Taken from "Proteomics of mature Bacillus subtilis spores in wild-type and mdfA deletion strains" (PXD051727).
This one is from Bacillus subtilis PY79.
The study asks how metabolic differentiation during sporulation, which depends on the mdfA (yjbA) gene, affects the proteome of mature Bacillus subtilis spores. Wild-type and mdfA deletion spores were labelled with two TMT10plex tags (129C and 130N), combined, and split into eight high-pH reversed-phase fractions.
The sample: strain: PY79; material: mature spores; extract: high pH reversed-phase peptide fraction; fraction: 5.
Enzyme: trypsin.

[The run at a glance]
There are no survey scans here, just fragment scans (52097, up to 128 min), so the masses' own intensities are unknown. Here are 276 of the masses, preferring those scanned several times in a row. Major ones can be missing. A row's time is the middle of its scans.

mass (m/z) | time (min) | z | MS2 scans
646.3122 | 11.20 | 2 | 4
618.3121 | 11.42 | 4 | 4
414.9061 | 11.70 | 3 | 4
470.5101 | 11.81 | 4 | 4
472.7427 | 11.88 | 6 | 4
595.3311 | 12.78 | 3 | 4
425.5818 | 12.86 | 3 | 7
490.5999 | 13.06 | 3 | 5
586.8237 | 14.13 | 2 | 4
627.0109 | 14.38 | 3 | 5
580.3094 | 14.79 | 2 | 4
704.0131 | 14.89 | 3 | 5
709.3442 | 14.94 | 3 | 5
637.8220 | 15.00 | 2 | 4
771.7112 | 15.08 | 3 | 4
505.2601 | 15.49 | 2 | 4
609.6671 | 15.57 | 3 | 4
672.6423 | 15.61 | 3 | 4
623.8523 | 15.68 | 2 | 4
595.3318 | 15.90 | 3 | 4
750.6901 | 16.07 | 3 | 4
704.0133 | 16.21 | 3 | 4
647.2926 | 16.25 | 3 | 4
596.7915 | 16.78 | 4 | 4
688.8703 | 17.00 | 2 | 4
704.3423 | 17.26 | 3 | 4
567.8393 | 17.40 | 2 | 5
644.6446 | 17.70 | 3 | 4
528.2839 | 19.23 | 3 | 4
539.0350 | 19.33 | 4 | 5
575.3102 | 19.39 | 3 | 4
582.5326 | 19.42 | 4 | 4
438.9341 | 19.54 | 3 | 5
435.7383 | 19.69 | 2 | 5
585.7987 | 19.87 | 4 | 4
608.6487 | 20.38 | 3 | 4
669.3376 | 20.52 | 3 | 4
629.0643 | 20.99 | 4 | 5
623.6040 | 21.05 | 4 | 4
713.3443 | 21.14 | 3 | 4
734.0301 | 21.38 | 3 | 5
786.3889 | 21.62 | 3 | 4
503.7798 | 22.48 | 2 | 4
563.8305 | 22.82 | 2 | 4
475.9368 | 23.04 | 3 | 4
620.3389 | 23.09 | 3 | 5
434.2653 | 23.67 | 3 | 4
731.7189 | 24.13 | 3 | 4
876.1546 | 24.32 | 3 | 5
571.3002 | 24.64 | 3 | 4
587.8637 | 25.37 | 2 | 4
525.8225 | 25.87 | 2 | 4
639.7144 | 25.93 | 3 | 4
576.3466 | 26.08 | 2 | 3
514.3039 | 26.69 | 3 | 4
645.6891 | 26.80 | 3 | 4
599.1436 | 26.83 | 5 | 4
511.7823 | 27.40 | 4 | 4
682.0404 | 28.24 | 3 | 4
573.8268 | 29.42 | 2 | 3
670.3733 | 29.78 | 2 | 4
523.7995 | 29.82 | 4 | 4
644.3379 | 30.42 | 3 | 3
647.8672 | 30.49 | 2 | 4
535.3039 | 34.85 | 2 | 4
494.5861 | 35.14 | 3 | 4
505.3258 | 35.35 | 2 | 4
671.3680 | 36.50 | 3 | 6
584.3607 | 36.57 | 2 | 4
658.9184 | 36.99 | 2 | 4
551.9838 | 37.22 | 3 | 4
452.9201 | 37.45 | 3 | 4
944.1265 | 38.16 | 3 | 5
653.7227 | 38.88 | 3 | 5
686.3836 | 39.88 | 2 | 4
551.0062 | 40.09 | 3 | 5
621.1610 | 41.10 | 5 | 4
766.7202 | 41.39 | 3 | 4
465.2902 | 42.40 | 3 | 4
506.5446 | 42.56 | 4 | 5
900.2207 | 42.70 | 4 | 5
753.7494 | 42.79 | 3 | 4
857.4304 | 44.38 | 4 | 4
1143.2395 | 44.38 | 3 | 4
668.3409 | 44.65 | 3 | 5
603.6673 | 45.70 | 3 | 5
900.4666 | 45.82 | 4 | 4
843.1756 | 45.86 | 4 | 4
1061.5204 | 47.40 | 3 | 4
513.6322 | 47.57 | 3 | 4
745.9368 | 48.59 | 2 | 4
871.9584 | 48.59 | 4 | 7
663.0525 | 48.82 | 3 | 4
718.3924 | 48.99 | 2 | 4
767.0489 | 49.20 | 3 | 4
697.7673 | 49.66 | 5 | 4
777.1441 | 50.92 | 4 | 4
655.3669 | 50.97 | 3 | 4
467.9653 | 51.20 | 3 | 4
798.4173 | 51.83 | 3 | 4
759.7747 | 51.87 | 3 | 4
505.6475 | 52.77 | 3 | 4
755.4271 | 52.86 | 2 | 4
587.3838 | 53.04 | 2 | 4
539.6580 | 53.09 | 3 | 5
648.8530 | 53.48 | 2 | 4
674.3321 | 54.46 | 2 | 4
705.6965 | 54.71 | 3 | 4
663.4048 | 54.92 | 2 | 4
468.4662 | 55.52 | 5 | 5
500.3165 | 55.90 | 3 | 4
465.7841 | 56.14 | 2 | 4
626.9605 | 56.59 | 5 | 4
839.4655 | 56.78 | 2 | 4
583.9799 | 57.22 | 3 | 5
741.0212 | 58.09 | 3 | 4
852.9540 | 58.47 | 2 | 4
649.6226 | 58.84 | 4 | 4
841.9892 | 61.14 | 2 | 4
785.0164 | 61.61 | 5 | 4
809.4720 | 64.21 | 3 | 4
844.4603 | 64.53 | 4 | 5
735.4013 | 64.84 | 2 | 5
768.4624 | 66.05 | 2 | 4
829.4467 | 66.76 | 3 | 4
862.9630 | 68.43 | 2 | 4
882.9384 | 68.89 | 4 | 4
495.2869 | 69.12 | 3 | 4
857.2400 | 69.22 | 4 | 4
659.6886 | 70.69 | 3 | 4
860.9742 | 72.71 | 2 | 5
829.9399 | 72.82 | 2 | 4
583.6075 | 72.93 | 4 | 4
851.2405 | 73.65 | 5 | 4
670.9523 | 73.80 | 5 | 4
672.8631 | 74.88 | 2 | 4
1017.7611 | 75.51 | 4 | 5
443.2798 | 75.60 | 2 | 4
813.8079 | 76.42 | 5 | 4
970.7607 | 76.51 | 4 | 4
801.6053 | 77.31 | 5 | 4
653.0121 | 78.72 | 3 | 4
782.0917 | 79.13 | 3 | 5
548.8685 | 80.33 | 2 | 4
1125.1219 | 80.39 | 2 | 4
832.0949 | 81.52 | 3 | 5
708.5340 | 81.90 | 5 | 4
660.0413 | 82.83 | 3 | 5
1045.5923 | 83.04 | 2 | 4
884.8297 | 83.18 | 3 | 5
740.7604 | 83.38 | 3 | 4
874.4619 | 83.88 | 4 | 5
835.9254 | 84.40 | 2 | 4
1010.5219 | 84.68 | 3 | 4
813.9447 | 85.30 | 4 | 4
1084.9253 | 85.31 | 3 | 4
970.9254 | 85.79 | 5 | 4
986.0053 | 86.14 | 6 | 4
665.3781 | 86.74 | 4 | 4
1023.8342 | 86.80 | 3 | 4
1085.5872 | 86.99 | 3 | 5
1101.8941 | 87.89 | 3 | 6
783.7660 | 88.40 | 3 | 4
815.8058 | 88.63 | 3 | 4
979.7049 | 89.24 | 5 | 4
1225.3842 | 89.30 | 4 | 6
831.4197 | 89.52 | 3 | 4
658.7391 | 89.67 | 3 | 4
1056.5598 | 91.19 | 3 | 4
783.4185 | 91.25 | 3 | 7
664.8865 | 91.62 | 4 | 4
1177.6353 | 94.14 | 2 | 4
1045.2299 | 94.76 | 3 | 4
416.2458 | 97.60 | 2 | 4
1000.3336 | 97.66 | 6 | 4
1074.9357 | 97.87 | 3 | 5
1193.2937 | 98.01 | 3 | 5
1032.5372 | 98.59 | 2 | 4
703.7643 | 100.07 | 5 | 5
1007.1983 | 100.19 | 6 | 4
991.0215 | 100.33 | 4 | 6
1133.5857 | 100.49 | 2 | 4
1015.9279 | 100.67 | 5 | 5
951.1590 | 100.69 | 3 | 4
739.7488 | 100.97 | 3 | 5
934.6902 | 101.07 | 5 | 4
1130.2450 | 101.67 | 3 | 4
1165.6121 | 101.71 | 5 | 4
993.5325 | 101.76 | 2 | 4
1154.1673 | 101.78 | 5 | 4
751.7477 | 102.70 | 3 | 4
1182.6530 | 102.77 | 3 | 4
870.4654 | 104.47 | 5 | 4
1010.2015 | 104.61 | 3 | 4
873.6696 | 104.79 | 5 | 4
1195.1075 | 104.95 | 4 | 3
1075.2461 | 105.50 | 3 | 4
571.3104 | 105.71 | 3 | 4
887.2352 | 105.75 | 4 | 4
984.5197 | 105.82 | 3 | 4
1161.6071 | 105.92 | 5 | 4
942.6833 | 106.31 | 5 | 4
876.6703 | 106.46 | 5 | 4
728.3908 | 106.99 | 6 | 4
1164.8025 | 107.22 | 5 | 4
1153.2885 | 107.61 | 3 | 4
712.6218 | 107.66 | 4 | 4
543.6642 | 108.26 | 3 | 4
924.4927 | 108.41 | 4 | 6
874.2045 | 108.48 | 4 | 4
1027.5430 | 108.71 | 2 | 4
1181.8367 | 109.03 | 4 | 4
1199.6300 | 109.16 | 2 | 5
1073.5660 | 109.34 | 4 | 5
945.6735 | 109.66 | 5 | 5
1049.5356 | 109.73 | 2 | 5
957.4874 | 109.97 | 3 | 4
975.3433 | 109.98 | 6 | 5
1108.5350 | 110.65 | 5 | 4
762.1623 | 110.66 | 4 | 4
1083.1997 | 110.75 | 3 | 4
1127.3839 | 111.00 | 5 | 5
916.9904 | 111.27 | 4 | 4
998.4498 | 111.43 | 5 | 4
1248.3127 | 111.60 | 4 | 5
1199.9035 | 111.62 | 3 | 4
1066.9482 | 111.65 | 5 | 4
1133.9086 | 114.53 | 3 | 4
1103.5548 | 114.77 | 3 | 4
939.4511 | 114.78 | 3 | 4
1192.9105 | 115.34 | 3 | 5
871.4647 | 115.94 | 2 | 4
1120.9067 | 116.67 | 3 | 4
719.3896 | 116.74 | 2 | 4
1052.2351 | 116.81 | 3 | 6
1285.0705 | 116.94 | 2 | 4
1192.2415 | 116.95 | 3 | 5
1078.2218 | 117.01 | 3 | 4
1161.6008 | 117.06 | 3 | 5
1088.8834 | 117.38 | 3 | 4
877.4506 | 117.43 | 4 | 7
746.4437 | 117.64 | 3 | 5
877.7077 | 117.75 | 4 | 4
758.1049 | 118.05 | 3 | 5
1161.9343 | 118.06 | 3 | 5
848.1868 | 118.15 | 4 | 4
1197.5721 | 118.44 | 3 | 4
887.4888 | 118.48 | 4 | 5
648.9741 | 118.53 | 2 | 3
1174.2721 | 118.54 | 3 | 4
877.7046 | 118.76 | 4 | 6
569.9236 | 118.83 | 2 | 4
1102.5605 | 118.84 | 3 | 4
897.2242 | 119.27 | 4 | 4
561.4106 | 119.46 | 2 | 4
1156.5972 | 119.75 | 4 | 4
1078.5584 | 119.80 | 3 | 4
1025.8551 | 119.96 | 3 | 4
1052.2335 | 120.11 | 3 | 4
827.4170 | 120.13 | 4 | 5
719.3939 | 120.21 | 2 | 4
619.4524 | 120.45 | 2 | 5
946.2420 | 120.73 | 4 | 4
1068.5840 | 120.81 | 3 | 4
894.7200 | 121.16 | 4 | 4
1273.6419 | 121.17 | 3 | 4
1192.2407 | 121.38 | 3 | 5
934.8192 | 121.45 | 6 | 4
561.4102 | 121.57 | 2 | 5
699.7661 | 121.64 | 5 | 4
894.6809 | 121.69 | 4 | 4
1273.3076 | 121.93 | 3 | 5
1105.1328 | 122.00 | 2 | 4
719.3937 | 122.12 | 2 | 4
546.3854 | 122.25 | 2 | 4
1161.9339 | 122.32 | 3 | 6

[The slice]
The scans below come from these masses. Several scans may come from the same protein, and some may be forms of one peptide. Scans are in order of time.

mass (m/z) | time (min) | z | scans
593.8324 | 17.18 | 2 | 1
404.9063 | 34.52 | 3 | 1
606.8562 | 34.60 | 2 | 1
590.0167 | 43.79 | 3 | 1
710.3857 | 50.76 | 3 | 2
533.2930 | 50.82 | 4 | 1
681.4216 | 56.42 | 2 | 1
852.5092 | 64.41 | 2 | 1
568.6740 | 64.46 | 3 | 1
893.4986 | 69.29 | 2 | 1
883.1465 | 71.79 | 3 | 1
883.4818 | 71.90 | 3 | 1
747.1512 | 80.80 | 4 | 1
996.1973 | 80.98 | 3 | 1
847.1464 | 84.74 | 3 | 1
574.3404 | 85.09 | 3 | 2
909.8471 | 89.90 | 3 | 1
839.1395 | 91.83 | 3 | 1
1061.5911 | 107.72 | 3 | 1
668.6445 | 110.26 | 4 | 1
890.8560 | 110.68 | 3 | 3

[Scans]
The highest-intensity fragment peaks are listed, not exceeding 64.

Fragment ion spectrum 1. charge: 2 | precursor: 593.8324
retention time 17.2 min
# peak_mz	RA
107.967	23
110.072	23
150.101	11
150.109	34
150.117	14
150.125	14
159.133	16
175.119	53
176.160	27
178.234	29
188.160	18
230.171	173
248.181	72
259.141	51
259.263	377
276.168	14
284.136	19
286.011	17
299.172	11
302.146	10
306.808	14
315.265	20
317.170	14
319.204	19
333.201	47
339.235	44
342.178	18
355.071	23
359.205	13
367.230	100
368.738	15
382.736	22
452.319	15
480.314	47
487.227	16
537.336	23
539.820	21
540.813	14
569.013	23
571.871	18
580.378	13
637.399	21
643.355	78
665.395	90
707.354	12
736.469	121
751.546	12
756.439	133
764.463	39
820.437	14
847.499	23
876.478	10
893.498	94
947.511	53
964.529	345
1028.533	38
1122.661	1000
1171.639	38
Rank 1: (+229.16)-HIGQVM(+15.99)TR
Reliability: 0.99
Competing matches: none
Protein: Transcriptional regulatory protein WalR (walR, P37478)
Ions assigned:
175.12,y1
276.17,y2
707.35,y6
820.44,y7
367.23,b1
480.31,b2
537.34,b3
665.40,b4
333.20,b4^2
764.46,b5
382.74,b5^2
259.14,y2-NH3
359.21,y3-CH4SO
643.36,y6-CH4SO
756.44,y7-CH4SO
847.50,b6-CH4SO
339.24,a1
452.32,a2
637.40,a4
736.47,a5
110.07,H immonium
230.17,tag ion

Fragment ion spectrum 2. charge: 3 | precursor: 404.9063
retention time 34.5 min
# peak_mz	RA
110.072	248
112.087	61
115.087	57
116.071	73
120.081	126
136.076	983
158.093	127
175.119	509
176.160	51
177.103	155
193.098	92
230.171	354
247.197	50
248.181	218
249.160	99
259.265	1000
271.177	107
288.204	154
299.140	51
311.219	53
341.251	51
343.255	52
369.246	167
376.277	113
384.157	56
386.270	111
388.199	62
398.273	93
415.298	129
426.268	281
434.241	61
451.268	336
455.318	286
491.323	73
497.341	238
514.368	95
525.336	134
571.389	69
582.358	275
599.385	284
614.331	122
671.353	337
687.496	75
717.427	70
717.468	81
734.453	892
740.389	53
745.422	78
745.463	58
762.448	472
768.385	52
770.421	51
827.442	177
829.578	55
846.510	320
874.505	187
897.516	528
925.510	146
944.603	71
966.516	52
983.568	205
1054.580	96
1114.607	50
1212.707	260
Rank 1: (+229.16)-RGVGYYLR
Reliability: 0.99
Competing matches: none
Protein: Transcriptional regulatory protein WalR (walR, P37478)
Ions assigned:
175.12,y1
288.20,y2
451.27,y3
614.33,y4
671.35,y5
770.42,y6
827.44,y7
386.27,b1
599.39,b4
762.45,b5
925.51,b6
158.09,y1-NH3
271.18,y2-NH3
434.24,y3-NH3
426.27,b2-NH3
525.34,b3-NH3
582.36,b4-NH3
745.42,b5-NH3
415.30,a2
514.37,a3
571.39,a4
734.45,a5
897.52,a6
1212.71,p
384.16,internal-GYY
112.09,R-NH3 immonium
136.08,Y immonium
230.17,tag ion

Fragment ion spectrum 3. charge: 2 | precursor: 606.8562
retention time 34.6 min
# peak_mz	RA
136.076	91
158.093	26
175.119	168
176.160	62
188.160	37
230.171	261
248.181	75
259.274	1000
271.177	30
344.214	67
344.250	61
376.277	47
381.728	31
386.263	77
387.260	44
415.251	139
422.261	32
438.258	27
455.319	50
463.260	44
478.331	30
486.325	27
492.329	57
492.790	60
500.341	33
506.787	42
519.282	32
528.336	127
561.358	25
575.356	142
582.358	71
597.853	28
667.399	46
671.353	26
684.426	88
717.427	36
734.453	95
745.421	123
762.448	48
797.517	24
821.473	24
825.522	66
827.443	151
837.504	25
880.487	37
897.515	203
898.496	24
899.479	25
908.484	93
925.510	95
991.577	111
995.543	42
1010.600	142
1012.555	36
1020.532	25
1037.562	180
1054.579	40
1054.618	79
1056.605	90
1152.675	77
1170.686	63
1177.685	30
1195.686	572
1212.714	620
The same neutral mass as scan 2, at another charge and at about the same time. The peaks in common include scan 2's b5, b6, y1, y5 and y7.
Rank 1: (+229.16)-RGVGYYLR
Reliability: 0.98
Competing matches: none
Protein: Transcriptional regulatory protein WalR (walR, P37478)
Ions assigned:
175.12,y1
671.35,y5
827.44,y7
762.45,b5
381.73,b5^2
925.51,b6
463.26,b6^2
158.09,y1-NH3
271.18,y2-NH3
582.36,b4-NH3
745.42,b5-NH3
908.48,b6-NH3
734.45,a5
897.52,a6
597.85,p-H2O^2
1212.71,p
136.08,Y immonium
230.17,tag ion

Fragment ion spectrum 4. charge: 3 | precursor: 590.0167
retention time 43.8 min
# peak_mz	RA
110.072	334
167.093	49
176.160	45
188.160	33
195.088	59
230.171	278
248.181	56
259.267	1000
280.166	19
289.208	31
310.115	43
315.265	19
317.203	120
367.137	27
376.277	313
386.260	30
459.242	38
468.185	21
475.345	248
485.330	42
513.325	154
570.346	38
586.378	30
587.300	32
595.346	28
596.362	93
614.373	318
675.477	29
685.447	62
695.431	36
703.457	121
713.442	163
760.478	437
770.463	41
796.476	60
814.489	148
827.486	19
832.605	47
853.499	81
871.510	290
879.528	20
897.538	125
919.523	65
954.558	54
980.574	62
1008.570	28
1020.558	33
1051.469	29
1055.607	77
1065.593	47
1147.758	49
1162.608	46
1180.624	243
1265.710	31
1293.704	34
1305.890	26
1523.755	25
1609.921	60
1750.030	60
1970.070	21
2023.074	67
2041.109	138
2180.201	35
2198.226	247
Rank 1: (+229.16)-SPVTVTGHGDIVK(+229.16)
Reliability: 0.99
Competing matches: none
Protein: Oxaloacetate tautomerase YisK (yisK, O06724)
Ions assigned:
376.28,y1
475.35,y2
703.46,y4
760.48,y5
897.54,y6
954.56,y7
1055.61,y8
317.20,b1
513.33,b3
614.37,b4
713.44,b5
814.49,b6
871.51,b7
1008.57,b8
1065.59,b9
1180.62,b10
1293.70,b11
685.45,y4-H2O
879.53,y6-H2O
596.36,b4-H2O
695.43,b5-H2O
796.48,b6-H2O
853.50,b7-H2O
1162.61,b10-H2O
289.21,a1
386.26,a2
485.33,a3
586.38,a4
980.57,a8
1265.71,a11
167.09,internal-GH-CO
195.09,internal-GH
310.12,internal-HGD
367.14,internal-GHGD
110.07,H immonium
230.17,tag ion

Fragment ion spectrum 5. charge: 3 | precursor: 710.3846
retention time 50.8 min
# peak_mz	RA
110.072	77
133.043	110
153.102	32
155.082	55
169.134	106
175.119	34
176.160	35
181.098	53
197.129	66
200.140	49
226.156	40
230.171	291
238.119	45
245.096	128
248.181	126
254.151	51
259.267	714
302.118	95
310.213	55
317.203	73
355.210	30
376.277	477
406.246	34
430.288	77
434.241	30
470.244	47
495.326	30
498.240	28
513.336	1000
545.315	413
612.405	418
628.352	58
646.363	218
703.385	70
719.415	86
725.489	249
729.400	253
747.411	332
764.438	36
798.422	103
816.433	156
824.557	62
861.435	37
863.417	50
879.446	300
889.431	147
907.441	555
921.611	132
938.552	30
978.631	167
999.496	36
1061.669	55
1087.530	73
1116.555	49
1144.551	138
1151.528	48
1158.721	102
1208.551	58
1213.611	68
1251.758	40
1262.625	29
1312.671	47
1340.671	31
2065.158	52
Rank 1: (+229.16)-SLDTTC(+57.02)PM(+15.99)GPVLVHK(+229.16)
Reliability: 0.90
Competing matches: none
Protein: Oxaloacetate tautomerase YisK (yisK, O06724)
Ions assigned:
376.28,y1
513.34,y2
612.41,y3
725.49,y4
824.56,y5
921.61,y6
978.63,y7
317.20,b1
430.29,b2
545.32,b3
646.36,b4
747.41,b5
907.44,b6
1151.53,b8
1208.55,b9
495.33,y2-H2O
1061.67,y8-CH4SO
1158.72,y9-CH4SO
628.35,b4-H2O
729.40,b5-H2O
889.43,b6-H2O
1087.53,b8-CH4SO
1144.55,b9-CH4SO
1340.67,b11-CH4SO
719.42,a5
879.45,a6
155.08,internal-GP
169.13,internal-PV-CO
197.13,internal-PV
245.10,internal-PM(+15.99)
254.15,internal-GPV
302.12,internal-PM(+15.99)G
310.21,internal-PVL
498.24,internal-PM(+15.99)GPV
110.07,H immonium
133.04,C(cam) immonium
230.17,tag ion

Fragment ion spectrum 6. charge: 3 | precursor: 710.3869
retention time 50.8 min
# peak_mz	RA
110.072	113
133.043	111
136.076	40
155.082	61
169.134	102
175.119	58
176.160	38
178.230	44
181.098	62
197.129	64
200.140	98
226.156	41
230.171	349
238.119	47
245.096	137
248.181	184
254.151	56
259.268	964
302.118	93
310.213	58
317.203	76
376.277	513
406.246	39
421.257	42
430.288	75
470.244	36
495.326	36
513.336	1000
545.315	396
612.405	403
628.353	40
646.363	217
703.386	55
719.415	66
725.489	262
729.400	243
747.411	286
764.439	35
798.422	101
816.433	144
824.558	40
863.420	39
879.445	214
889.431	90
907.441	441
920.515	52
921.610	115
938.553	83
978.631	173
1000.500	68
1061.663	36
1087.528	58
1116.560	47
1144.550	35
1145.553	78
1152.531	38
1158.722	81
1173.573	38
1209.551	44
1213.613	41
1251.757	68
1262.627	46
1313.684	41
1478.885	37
The same precursor as scan 5 and at about the same time. Recurring here: that scan's b6, y1, y2, y3, y4, y5, y6 and y7.
Rank 1: (+229.16)-SLDTTC(+57.02)PM(+15.99)GPVLVHK(+229.16)
Reliability: 0.99
Competing matches: none
Protein: Oxaloacetate tautomerase YisK (yisK, O06724)
Ions assigned:
376.28,y1
513.34,y2
612.41,y3
725.49,y4
824.56,y5
921.61,y6
978.63,y7
317.20,b1
430.29,b2
545.32,b3
646.36,b4
747.41,b5
907.44,b6
495.33,y2-H2O
1061.66,y8-CH4SO
1158.72,y9-CH4SO
628.35,b4-H2O
729.40,b5-H2O
889.43,b6-H2O
1087.53,b8-CH4SO
1144.55,b9-CH4SO
719.42,a5
879.45,a6
155.08,internal-GP
169.13,internal-PV-CO
197.13,internal-PV
245.10,internal-PM(+15.99)
254.15,internal-GPV
302.12,internal-PM(+15.99)G
310.21,internal-PVL
110.07,H immonium
133.04,C(cam) immonium
230.17,tag ion

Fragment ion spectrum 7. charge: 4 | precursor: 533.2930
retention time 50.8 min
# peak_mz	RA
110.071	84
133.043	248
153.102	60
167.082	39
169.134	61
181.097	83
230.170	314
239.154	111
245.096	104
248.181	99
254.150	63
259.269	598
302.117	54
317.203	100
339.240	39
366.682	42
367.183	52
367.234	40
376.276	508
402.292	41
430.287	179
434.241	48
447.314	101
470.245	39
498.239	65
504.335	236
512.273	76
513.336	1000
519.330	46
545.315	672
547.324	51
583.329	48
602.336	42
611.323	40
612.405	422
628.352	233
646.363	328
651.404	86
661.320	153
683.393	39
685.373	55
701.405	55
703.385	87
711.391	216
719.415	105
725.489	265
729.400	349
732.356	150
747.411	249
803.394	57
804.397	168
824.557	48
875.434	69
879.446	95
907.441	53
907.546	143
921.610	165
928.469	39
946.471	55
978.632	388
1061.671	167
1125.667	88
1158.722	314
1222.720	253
Rank 1: (+229.16)-SLDTTC(+57.02)PM(+15.99)GPVLVHK(+229.16) at M+1
Reliability: 0.98
Competing matches: none
Protein: Oxaloacetate tautomerase YisK (yisK, O06724)
Ions assigned:
376.28,y1
513.34,y2
612.41,y3
725.49,y4
824.56,y5
921.61,y6
978.63,y7
1125.67,y8
1222.72,y9
317.20,b1
430.29,b2
545.32,b3
646.36,b4
747.41,b5
907.44,b6
1061.67,y8-CH4SO
1158.72,y9-CH4SO
628.35,b4-H2O
729.40,b5-H2O
402.29,a2
719.42,a5
879.45,a6
245.10,internal-PM(+15.99)
254.15,internal-GPV
302.12,internal-PM(+15.99)G
367.23,internal-GPVL
498.24,internal-PM(+15.99)GPV
611.32,internal-PM(+15.99)GPVL
110.07,H immonium
133.04,C(cam) immonium
230.17,tag ion

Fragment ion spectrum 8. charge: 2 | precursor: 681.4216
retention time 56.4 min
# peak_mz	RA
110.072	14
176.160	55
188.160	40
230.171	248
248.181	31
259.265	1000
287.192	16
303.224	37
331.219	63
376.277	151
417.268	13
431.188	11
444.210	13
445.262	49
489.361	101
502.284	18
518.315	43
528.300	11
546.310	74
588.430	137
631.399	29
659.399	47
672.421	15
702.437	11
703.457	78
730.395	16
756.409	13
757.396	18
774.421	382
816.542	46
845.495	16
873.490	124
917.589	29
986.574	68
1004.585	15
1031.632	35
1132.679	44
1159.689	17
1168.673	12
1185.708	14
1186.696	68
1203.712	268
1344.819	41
Rank 1: (+229.16)-TNTLDVLK(+229.16)
Reliability: 0.99
Competing matches: none
Protein: Putative NAD(P)H nitroreductase YodC (yodC, P81102)
Ions assigned:
376.28,y1
489.36,y2
588.43,y3
703.46,y4
816.54,y5
917.59,y6
1031.63,y7
331.22,b1
445.26,b2
546.31,b3
659.40,b4
774.42,b5
873.49,b6
986.57,b7
528.30,b3-H2O
756.41,b5-H2O
757.40,b5-NH3
303.22,a1
417.27,a2
518.32,a3
631.40,a4
845.50,a6
672.42,p-H2O^2
444.21,internal-NTLD
230.17,tag ion

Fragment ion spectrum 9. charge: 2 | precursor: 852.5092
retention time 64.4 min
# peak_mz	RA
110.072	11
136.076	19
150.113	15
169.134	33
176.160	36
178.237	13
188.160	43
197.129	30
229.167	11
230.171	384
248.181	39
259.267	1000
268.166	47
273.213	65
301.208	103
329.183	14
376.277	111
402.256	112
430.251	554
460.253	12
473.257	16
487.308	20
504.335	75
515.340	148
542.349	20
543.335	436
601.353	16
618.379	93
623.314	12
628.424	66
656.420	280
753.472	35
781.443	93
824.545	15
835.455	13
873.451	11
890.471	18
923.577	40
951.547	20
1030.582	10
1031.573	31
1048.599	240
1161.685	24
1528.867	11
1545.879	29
Rank 1: (+229.16)-AELLPVAYNQK(+229.16)
Reliability: 0.99
Competing matches: none
Protein: Putative NAD(P)H nitroreductase YodC (yodC, P81102)
Ions assigned:
376.28,y1
504.34,y2
618.38,y3
781.44,y4
951.55,y6
1048.60,y7
1161.69,y8
301.21,b1
430.25,b2
543.34,b3
656.42,b4
753.47,b5
923.58,b7
487.31,y2-NH3
601.35,y3-NH3
835.46,y5-NH3
1031.57,y7-NH3
273.21,a1
402.26,a2
515.34,a3
628.42,a4
169.13,internal-PV-CO
197.13,internal-PV
268.17,internal-PVA
136.08,Y immonium
230.17,tag ion

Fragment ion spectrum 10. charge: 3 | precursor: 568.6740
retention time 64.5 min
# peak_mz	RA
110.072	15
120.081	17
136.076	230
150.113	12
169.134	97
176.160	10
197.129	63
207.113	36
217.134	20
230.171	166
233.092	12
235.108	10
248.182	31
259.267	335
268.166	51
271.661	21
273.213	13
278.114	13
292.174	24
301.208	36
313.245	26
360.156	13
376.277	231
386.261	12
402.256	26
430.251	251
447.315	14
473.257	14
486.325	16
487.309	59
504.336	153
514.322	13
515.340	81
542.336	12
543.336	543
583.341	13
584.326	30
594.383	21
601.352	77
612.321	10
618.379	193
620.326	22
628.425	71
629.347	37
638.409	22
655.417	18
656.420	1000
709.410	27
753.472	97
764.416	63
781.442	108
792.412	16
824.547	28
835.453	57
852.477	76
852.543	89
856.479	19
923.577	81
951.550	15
Same neutral mass as scan 9, at another charge and at about the same time. Shared peaks include that scan's b4, b5, b7, y1, y2, y3, y4 and y6.
Rank 1: (+229.16)-AELLPVAYNQK(+229.16)
Reliability: 0.99
Competing matches: none
Protein: Putative NAD(P)H nitroreductase YodC (yodC, P81102)
Ions assigned:
376.28,y1
504.34,y2
618.38,y3
781.44,y4
852.48,y5
951.55,y6
301.21,b1
430.25,b2
543.34,b3
656.42,b4
753.47,b5
852.54,b6
923.58,b7
486.33,y2-H2O
487.31,y2-NH3
601.35,y3-NH3
764.42,y4-NH3
835.45,y5-NH3
638.41,b4-H2O
273.21,a1
402.26,a2
515.34,a3
628.43,a4
824.55,a6
169.13,internal-PV-CO
197.13,internal-PV
207.11,internal-AY-CO
235.11,internal-AY
268.17,internal-PVA
278.11,internal-YN
136.08,Y immonium
230.17,tag ion

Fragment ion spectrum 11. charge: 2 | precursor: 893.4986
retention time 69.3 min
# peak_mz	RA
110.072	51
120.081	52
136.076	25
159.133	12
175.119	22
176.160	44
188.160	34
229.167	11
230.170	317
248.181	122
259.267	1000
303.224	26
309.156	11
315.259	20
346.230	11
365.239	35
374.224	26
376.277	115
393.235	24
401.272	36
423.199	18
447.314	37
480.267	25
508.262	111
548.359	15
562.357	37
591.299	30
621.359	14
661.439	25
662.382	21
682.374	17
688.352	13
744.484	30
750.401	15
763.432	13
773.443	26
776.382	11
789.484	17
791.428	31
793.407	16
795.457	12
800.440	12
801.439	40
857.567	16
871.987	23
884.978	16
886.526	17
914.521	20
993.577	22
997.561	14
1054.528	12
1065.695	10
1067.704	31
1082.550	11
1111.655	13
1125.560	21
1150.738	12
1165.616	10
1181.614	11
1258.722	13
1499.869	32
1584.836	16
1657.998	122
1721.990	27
Rank 1: (+229.16)-YDM(+15.99)PIIM(+15.99)LTAK(+229.16)
Reliability: 0.90
Competing matches: none
Protein: Transcriptional regulatory protein WalR (walR, P37478)
Ions assigned:
376.28,y1
447.31,y2
548.36,y3
393.24,b1
508.26,b2
1125.56,b7
744.48,y5-CH4SO
857.57,y6-CH4SO
1067.70,y8-CH4SO
591.30,b3-CH4SO
688.35,b4-CH4SO
801.44,b5-CH4SO
914.52,b6-CH4SO
365.24,a1
480.27,a2
136.08,Y immonium
230.17,tag ion

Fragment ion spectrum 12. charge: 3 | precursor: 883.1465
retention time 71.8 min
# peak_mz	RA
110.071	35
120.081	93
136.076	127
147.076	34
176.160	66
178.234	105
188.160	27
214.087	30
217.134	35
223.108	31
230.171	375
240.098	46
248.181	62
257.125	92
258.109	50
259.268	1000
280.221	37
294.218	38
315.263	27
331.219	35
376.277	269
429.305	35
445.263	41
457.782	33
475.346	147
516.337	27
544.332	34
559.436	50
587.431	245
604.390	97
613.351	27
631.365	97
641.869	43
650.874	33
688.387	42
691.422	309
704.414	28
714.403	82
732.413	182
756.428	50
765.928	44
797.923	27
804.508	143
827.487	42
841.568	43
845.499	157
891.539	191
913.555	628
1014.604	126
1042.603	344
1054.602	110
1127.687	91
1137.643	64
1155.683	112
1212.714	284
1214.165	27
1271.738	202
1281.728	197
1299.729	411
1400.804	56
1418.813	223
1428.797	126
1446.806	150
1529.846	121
Rank 1: (+229.16)-K(+229.16)PNDELGSFM(+15.99)YSLSEVK(+229.16)
Reliability: 0.99
Competing matches: none
Protein: Oxaloacetate tautomerase YisK (yisK, O06724)
Ions assigned:
376.28,y1
475.35,y2
604.39,y3
691.42,y4
804.51,y5
891.54,y6
1054.60,y7
587.43,b1
294.22,b1^2
913.56,b4
1042.60,b5
1155.68,b6
1212.71,b7
1299.73,b8
1446.81,b9
1137.64,y8-CH4SO
1281.73,b8-H2O
1428.80,b9-H2O
1529.85,b10-CH4SO
559.44,a1
1014.60,a5
1127.69,a6
1271.74,a8
1418.81,a9
120.08,F immonium
136.08,Y immonium
230.17,tag ion

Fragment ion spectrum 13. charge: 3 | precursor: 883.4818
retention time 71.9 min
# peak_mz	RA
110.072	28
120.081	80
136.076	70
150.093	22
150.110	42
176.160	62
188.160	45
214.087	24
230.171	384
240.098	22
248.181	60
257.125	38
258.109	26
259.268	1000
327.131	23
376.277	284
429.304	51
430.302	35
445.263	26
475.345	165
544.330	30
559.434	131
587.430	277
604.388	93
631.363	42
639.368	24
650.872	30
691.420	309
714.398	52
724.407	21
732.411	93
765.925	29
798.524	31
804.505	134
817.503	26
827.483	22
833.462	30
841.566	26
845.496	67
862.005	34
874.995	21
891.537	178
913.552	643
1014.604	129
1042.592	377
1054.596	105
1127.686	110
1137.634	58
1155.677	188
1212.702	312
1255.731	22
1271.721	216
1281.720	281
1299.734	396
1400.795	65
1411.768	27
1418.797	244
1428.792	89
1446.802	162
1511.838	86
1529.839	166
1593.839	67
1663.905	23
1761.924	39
Rank 1: (+229.16)-K(+229.16)PNDELGSFM(+15.99)YSLSEVK(+229.16) at M+1
Reliability: 0.99
Competing matches: none
Protein: Oxaloacetate tautomerase YisK (yisK, O06724)
Ions assigned:
376.28,y1
475.35,y2
604.39,y3
691.42,y4
804.51,y5
891.54,y6
1054.60,y7
587.43,b1
798.52,b3
913.55,b4
1042.59,b5
1155.68,b6
1212.70,b7
1299.73,b8
1446.80,b9
1593.84,b10
1137.63,y8-CH4SO
1281.72,b8-H2O
1428.79,b9-H2O
1529.84,b10-CH4SO
559.43,a1
1014.60,a5
1127.69,a6
327.13,internal-PND
120.08,F immonium
136.08,Y immonium
230.17,tag ion

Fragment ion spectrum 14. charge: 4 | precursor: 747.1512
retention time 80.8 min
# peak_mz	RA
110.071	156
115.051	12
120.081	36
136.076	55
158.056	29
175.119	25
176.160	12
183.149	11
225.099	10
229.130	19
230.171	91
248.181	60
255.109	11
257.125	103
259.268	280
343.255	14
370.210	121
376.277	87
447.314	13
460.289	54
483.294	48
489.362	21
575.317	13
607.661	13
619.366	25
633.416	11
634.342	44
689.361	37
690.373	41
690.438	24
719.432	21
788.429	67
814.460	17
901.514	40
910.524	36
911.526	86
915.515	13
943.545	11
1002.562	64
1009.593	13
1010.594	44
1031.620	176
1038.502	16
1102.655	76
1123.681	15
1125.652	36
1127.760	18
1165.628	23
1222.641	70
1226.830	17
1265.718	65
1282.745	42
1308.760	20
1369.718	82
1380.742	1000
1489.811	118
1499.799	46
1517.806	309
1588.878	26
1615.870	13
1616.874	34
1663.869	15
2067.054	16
Rank 1: (+229.16)-ISK(+229.16)EDAYDHVFGYTIVNDITAR
Reliability: 0.99
Competing matches: none
Protein: Oxaloacetate tautomerase YisK (yisK, O06724)
Ions assigned:
175.12,y1
460.29,y4
575.32,y5
689.36,y6
788.43,y7
901.51,y8
1002.56,y9
1165.63,y10
1222.64,y11
1369.72,y12
343.26,b1
1031.62,b5
1102.66,b6
1265.72,b7
1380.74,b8
1517.81,b9
1616.87,b10
607.66,b12^3
229.13,y2-NH3
1499.80,b9-H2O
2067.05,b14-H2O
1489.81,a9
1588.88,a10
110.07,H immonium
120.08,F immonium
136.08,Y immonium
230.17,tag ion

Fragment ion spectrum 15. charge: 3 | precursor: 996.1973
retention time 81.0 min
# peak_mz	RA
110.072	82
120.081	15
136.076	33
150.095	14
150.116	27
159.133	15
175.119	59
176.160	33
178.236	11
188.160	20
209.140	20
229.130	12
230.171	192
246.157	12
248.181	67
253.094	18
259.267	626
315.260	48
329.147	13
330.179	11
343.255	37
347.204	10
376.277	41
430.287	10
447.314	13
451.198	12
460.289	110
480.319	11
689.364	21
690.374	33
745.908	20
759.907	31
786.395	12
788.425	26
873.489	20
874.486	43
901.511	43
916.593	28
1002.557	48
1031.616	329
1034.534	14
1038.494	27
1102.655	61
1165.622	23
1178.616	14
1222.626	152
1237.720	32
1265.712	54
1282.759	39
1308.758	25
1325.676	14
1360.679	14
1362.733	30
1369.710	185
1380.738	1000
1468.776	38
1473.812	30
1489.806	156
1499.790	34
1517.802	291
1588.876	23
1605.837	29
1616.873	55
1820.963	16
Rank 1: (+229.16)-ISK(+229.16)EDAYDHVFGYTIVNDITAR at M+1
Reliability: 0.99
Competing matches: none
Protein: Oxaloacetate tautomerase YisK (yisK, O06724)
Ions assigned:
175.12,y1
246.16,y2
347.20,y3
460.29,y4
689.36,y6
788.43,y7
901.51,y8
1002.56,y9
1165.62,y10
1369.71,y12
1468.78,y13
1605.84,y14
343.26,b1
430.29,b2
916.59,b4
1031.62,b5
1102.66,b6
1265.71,b7
1380.74,b8
1517.80,b9
1616.87,b10
1820.96,b12
229.13,y2-NH3
330.18,y3-NH3
1362.73,b8-H2O
1499.79,b9-H2O
1034.53,b14-NH3^2
315.26,a1
1237.72,a7
1489.81,a9
1588.88,a10
253.09,internal-DH
329.15,internal-VND
110.07,H immonium
120.08,F immonium
136.08,Y immonium
230.17,tag ion

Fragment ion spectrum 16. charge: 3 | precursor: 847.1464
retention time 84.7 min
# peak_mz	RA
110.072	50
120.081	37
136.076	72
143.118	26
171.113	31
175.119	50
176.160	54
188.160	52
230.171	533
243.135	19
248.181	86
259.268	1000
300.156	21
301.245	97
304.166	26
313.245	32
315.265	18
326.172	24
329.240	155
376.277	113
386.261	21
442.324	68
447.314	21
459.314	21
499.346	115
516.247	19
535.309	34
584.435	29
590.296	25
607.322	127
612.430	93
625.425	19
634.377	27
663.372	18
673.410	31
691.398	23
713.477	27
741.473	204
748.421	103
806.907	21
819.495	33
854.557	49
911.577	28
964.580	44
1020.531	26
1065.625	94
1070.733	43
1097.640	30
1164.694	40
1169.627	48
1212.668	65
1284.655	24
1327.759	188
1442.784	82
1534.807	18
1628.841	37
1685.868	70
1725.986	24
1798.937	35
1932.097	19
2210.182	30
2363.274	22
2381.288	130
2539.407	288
Rank 1: (+229.16)-VIGLEIGADDYVTK(+229.16)PFSTR
Reliability: 0.99
Competing matches: none
Protein: Transcriptional regulatory protein WalR (walR, P37478)
Ions assigned:
175.12,y1
607.32,y5
304.17,y5^2
964.58,y6
1065.63,y7
1164.69,y8
1327.76,y9
1442.78,y10
1628.84,y12
1685.87,y13
329.24,b1
442.32,b2
499.35,b3
612.43,b4
741.47,b5
854.56,b6
911.58,b7
1097.64,b9
1212.67,b10
590.30,y5-NH3
301.25,a1
584.44,a4
713.48,a5
2539.41,p
300.16,internal-GLE
120.08,F immonium
136.08,Y immonium
230.17,tag ion

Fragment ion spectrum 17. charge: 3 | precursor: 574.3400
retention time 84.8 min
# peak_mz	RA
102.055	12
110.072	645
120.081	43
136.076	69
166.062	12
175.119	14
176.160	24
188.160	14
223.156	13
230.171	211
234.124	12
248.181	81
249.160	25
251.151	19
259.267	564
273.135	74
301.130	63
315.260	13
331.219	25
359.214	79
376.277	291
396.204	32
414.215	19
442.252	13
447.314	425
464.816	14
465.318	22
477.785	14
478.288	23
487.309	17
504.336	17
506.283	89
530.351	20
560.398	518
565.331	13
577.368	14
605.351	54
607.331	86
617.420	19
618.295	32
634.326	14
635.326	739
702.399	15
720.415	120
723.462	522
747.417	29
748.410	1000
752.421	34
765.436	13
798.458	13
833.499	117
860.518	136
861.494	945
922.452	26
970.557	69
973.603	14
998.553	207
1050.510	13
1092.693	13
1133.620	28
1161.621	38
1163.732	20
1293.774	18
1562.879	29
Rank 1: (+229.16)-EFELLHYLAK(+229.16)
Reliability: 0.99
Competing matches: none
Protein: Transcriptional regulatory protein WalR (walR, P37478)
Ions assigned:
376.28,y1
447.31,y2
560.40,y3
723.46,y4
860.52,y5
973.60,y6
487.31,y6^2
359.21,b1
506.28,b2
635.33,b3
748.41,b4
861.49,b5
998.55,b6
1161.62,b7
331.22,a1
478.29,a2
607.33,a3
720.42,a4
833.50,a5
970.56,a6
1133.62,a7
223.16,internal-LH-CO
251.15,internal-LH
273.14,internal-HY-CO
301.13,internal-HY
414.22,internal-LHY
102.06,E immonium
110.07,H immonium
120.08,F immonium
136.08,Y immonium
230.17,tag ion

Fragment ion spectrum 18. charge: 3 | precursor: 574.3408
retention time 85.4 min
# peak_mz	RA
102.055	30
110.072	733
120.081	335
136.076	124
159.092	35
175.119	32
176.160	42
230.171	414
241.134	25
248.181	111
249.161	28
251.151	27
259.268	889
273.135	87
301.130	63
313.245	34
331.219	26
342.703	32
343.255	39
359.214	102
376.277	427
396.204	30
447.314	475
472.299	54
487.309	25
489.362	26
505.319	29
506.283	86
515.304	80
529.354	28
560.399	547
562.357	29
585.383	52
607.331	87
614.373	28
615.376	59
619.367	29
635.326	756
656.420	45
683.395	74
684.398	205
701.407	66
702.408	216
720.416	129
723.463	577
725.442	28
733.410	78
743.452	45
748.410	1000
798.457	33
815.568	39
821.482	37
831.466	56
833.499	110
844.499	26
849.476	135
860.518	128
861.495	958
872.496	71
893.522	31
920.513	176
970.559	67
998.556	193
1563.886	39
Same precursor as scan 17. Shared peaks include that scan's b5, b6, y1, y2, y3, y4, y5 and y6^2.
Rank 1: (+229.16)-EFELLHYLAK(+229.16)
Reliability: 0.99
Competing matches: none
Protein: Transcriptional regulatory protein WalR (walR, P37478)
Ions assigned:
376.28,y1
447.31,y2
560.40,y3
723.46,y4
860.52,y5
487.31,y6^2
359.21,b1
506.28,b2
635.33,b3
748.41,b4
861.50,b5
998.56,b6
331.22,a1
607.33,a3
720.42,a4
833.50,a5
970.56,a6
251.15,internal-LH
273.14,internal-HY-CO
301.13,internal-HY
102.06,E immonium
110.07,H immonium
120.08,F immonium
136.08,Y immonium
230.17,tag ion

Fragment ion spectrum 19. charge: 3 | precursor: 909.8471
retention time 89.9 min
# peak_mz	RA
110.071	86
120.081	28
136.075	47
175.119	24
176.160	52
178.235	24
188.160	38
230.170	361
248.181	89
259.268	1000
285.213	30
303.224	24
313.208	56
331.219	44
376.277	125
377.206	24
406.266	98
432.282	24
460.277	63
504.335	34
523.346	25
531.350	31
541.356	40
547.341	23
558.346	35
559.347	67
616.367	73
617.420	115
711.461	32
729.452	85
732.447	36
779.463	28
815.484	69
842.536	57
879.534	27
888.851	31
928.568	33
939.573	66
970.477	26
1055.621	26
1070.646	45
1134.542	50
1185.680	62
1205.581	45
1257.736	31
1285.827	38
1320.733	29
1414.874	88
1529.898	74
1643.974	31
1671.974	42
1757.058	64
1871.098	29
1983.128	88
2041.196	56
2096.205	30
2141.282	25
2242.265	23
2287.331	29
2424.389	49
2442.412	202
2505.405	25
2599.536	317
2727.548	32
Rank 1: (+229.16)-M(+15.99)FVGLIIDDEK(+229.16)IM(+15.99)DLQK(+229.16)
Reliability: 0.75
Competing matches: none of these 0.25
Protein: Oxaloacetate tautomerase YisK (yisK, O06724), if the peptide is right
Ions assigned:
376.28,y1
504.34,y2
617.42,y3
732.45,y4
377.21,b1
815.48,y5-CH4SO
928.57,y6-CH4SO
1285.83,y7-CH4SO
1414.87,y8-CH4SO
1529.90,y9-CH4SO
1871.10,y12-CH4SO
2041.20,y14-CH4SO
2287.33,y16-CH4SO
460.28,b2-CH4SO
559.35,b3-CH4SO
616.37,b4-CH4SO
729.45,b5-CH4SO
842.54,b6-CH4SO
1070.65,b8-CH4SO
1185.68,b9-CH4SO
1671.97,b11-CH4SO
2727.55,p
120.08,F immonium
230.17,tag ion

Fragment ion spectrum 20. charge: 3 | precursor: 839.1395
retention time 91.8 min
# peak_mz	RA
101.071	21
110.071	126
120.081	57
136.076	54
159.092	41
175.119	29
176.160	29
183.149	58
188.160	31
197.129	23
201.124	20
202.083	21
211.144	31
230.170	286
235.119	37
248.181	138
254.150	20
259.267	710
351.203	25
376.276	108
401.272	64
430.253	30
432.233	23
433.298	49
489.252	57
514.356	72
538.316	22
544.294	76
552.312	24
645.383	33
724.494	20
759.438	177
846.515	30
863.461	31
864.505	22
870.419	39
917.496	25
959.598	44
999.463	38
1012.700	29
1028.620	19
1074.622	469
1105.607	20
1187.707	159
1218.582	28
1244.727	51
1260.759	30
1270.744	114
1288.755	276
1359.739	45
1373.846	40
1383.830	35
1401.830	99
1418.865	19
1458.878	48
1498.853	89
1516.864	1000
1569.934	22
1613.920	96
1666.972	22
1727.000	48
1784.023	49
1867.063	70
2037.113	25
Rank 1: (+229.16)-SGDK(+229.16)IDITIDPIGTLSNQIG
Reliability: 0.99
Competing matches: none
Protein: Oxaloacetate tautomerase YisK (yisK, O06724)
Ions assigned:
489.25,b3
846.52,b4
959.60,b5
1074.62,b6
1187.71,b7
1288.76,b8
1401.83,b9
1516.86,b10
1613.92,b11
1727.00,b12
1784.02,b13
1270.74,b8-H2O
1383.83,b9-H2O
1498.85,b10-H2O
1867.06,b14-H2O
1260.76,a8
1373.85,a9
183.15,internal-PI-CO
201.12,internal-LS
202.08,internal-SN
211.14,internal-PI
101.07,Q immonium
230.17,tag ion

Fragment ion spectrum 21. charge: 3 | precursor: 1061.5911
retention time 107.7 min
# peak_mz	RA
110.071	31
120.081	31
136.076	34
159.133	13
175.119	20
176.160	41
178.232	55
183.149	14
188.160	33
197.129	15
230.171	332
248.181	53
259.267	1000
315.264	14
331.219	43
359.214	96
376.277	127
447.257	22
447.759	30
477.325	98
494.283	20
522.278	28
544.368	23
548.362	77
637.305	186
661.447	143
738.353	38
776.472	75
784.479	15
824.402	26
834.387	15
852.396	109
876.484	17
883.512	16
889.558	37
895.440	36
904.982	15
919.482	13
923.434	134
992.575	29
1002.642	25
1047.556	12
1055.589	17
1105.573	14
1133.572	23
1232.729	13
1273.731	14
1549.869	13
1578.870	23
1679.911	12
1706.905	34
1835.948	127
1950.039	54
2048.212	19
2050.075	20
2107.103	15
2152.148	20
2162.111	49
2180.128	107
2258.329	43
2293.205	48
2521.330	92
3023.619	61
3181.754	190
Rank 1: (+229.16)-EYDTNAPISK(+229.16)EELTELLDLATK(+229.16) at M+2
Reliability: 0.99
Competing matches: none
Protein: Putative NAD(P)H nitroreductase YodC (yodC, P81102)
Ions assigned:
376.28,y1
477.33,y2
548.36,y3
661.45,y4
776.47,y5
889.56,y6
1002.64,y7
1232.73,y9
2048.21,y14
2258.33,y16
359.21,b1
522.28,b2
637.31,b3
738.35,b4
852.40,b5
923.43,b6
1133.57,b8
1706.91,b11
1835.95,b12
2050.08,b14
834.39,b5-H2O
2162.11,b15-NH3
331.22,a1
494.28,a2
824.40,a5
895.44,a6
1105.57,a8
784.48,internal-PISK(+229.16)E
136.08,Y immonium
230.17,tag ion

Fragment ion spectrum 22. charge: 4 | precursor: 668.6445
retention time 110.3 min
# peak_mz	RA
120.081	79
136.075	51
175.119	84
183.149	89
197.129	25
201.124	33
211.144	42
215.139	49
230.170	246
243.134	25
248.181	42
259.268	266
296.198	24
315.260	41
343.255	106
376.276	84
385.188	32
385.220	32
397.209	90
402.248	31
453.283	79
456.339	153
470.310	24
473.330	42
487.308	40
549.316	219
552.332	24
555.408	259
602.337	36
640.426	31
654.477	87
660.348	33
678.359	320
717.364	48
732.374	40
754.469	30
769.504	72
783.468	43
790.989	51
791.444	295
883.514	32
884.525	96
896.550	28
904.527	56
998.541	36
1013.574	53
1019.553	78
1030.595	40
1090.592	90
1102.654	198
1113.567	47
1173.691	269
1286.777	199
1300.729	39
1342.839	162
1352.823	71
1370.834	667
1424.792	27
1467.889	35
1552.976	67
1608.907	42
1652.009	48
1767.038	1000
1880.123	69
Rank 1: (+229.16)-ILVVDDEK(+229.16)PIADILEFNLR at M+1
Reliability: 0.99
Competing matches: none
Protein: Transcriptional regulatory protein WalR (walR, P37478)
Ions assigned:
175.12,y1
402.25,y3
549.32,y4
678.36,y5
791.44,y6
904.53,y7
1019.55,y8
1090.59,y9
602.34,y10^2
1300.73,y11
343.26,b1
456.34,b2
555.41,b3
654.48,b4
769.50,b5
884.53,b6
1013.57,b7
1370.83,b8
1467.89,b9
790.99,b10^2
1652.01,b11
1767.04,b12
1880.12,b13
385.22,y3-NH3
660.35,y5-H2O
1352.82,b8-H2O
315.26,a1
1342.84,a8
183.15,internal-PI-CO
211.14,internal-PI
215.14,internal-LE-CO
243.13,internal-LE
397.21,internal-PIAD
487.31,internal-EK(+229.16)
717.36,internal-DDEK(+229.16)
120.08,F immonium
230.17,tag ion

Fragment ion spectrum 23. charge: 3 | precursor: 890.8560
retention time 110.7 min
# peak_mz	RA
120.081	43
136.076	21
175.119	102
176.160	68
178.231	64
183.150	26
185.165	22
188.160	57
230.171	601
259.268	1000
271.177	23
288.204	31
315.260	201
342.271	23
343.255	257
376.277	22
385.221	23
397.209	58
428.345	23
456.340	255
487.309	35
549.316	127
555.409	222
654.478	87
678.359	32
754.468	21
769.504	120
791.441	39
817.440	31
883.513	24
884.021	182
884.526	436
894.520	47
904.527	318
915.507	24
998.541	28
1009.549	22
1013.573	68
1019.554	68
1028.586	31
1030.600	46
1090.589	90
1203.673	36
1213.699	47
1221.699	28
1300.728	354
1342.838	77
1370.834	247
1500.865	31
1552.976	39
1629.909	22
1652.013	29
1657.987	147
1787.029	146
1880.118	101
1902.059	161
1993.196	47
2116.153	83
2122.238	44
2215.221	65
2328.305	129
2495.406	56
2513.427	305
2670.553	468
Rank 1: (+229.16)-ILVVDDEK(+229.16)PIADILEFNLR
Reliability: 0.99
Competing matches: none
Protein: Transcriptional regulatory protein WalR (walR, P37478)
Ions assigned:
175.12,y1
288.20,y2
549.32,y4
678.36,y5
791.44,y6
904.53,y7
1019.55,y8
1090.59,y9
1203.67,y10
1300.73,y11
1657.99,y12
1787.03,y13
1902.06,y14
2116.15,y16
2215.22,y17
2328.31,y18
343.26,b1
456.34,b2
555.41,b3
654.48,b4
769.50,b5
884.53,b6
1013.57,b7
1370.83,b8
1652.01,b11
884.02,b12^2
1880.12,b13
1993.20,b14
2122.24,b15
271.18,y2-NH3
385.22,y3-NH3
315.26,a1
428.35,a2
1342.84,a8
2670.55,p
397.21,internal-PIAD
487.31,internal-EK(+229.16)
120.08,F immonium
230.17,tag ion

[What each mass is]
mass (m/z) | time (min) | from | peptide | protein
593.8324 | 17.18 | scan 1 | (+229.16)-HIGQVM(+15.99)TR | walR
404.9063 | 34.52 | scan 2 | (+229.16)-RGVGYYLR | walR
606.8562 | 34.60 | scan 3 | (+229.16)-RGVGYYLR | walR
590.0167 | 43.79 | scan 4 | (+229.16)-SPVTVTGHGDIVK(+229.16) | yisK
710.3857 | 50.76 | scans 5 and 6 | (+229.16)-SLDTTC(+57.02)PM(+15.99)GPVLVHK(+229.16) | yisK
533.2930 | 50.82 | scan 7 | (+229.16)-SLDTTC(+57.02)PM(+15.99)GPVLVHK(+229.16) at M+1 | yisK
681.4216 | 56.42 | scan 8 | (+229.16)-TNTLDVLK(+229.16) | yodC
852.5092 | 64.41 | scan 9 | (+229.16)-AELLPVAYNQK(+229.16) | yodC
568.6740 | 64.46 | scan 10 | (+229.16)-AELLPVAYNQK(+229.16) | yodC
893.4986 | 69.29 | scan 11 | (+229.16)-YDM(+15.99)PIIM(+15.99)LTAK(+229.16) | walR
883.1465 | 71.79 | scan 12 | (+229.16)-K(+229.16)PNDELGSFM(+15.99)YSLSEVK(+229.16) | yisK
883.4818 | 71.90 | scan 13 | (+229.16)-K(+229.16)PNDELGSFM(+15.99)YSLSEVK(+229.16) at M+1 | yisK
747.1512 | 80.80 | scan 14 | (+229.16)-ISK(+229.16)EDAYDHVFGYTIVNDITAR | yisK
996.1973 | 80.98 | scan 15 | (+229.16)-ISK(+229.16)EDAYDHVFGYTIVNDITAR at M+1 | yisK
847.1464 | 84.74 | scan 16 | (+229.16)-VIGLEIGADDYVTK(+229.16)PFSTR | walR
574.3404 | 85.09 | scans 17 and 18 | (+229.16)-EFELLHYLAK(+229.16) | walR
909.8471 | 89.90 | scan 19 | (+229.16)-M(+15.99)FVGLIIDDEK(+229.16)IM(+15.99)DLQK(+229.16) (uncertain) | yisK, if the peptide is right
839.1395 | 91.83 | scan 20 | (+229.16)-SGDK(+229.16)IDITIDPIGTLSNQIG | yisK
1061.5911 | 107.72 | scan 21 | (+229.16)-EYDTNAPISK(+229.16)EELTELLDLATK(+229.16) at M+2 | yodC
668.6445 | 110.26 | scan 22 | (+229.16)-ILVVDDEK(+229.16)PIADILEFNLR at M+1 | walR
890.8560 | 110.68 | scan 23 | (+229.16)-ILVVDDEK(+229.16)PIADILEFNLR | walR

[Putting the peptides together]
- Scans 1, 2, 3, 11, 16, 17, 18, 22 and 23: 6 peptides of Transcriptional regulatory protein WalR (walR, P37478). These scans cover residues 5-23, 72-82, 89-107, 162-179 and 223-230 of its 235 residues.
- Scans 4, 5, 6, 7, 12, 13, 14, 15 and 20: 5 peptides of Oxaloacetate tautomerase YisK (yisK, O06724). These scans cover residues 66-82, 124-136, 162-183, 197-211 and 282-301 of its 301 residues. Scan 19 may belong here too.
- Scans 8, 9, 10 and 21: 3 peptides of Putative NAD(P)H nitroreductase YodC (yodC, P81102). These scans cover residues 2-9, 16-37 and 59-69 of its 202 residues.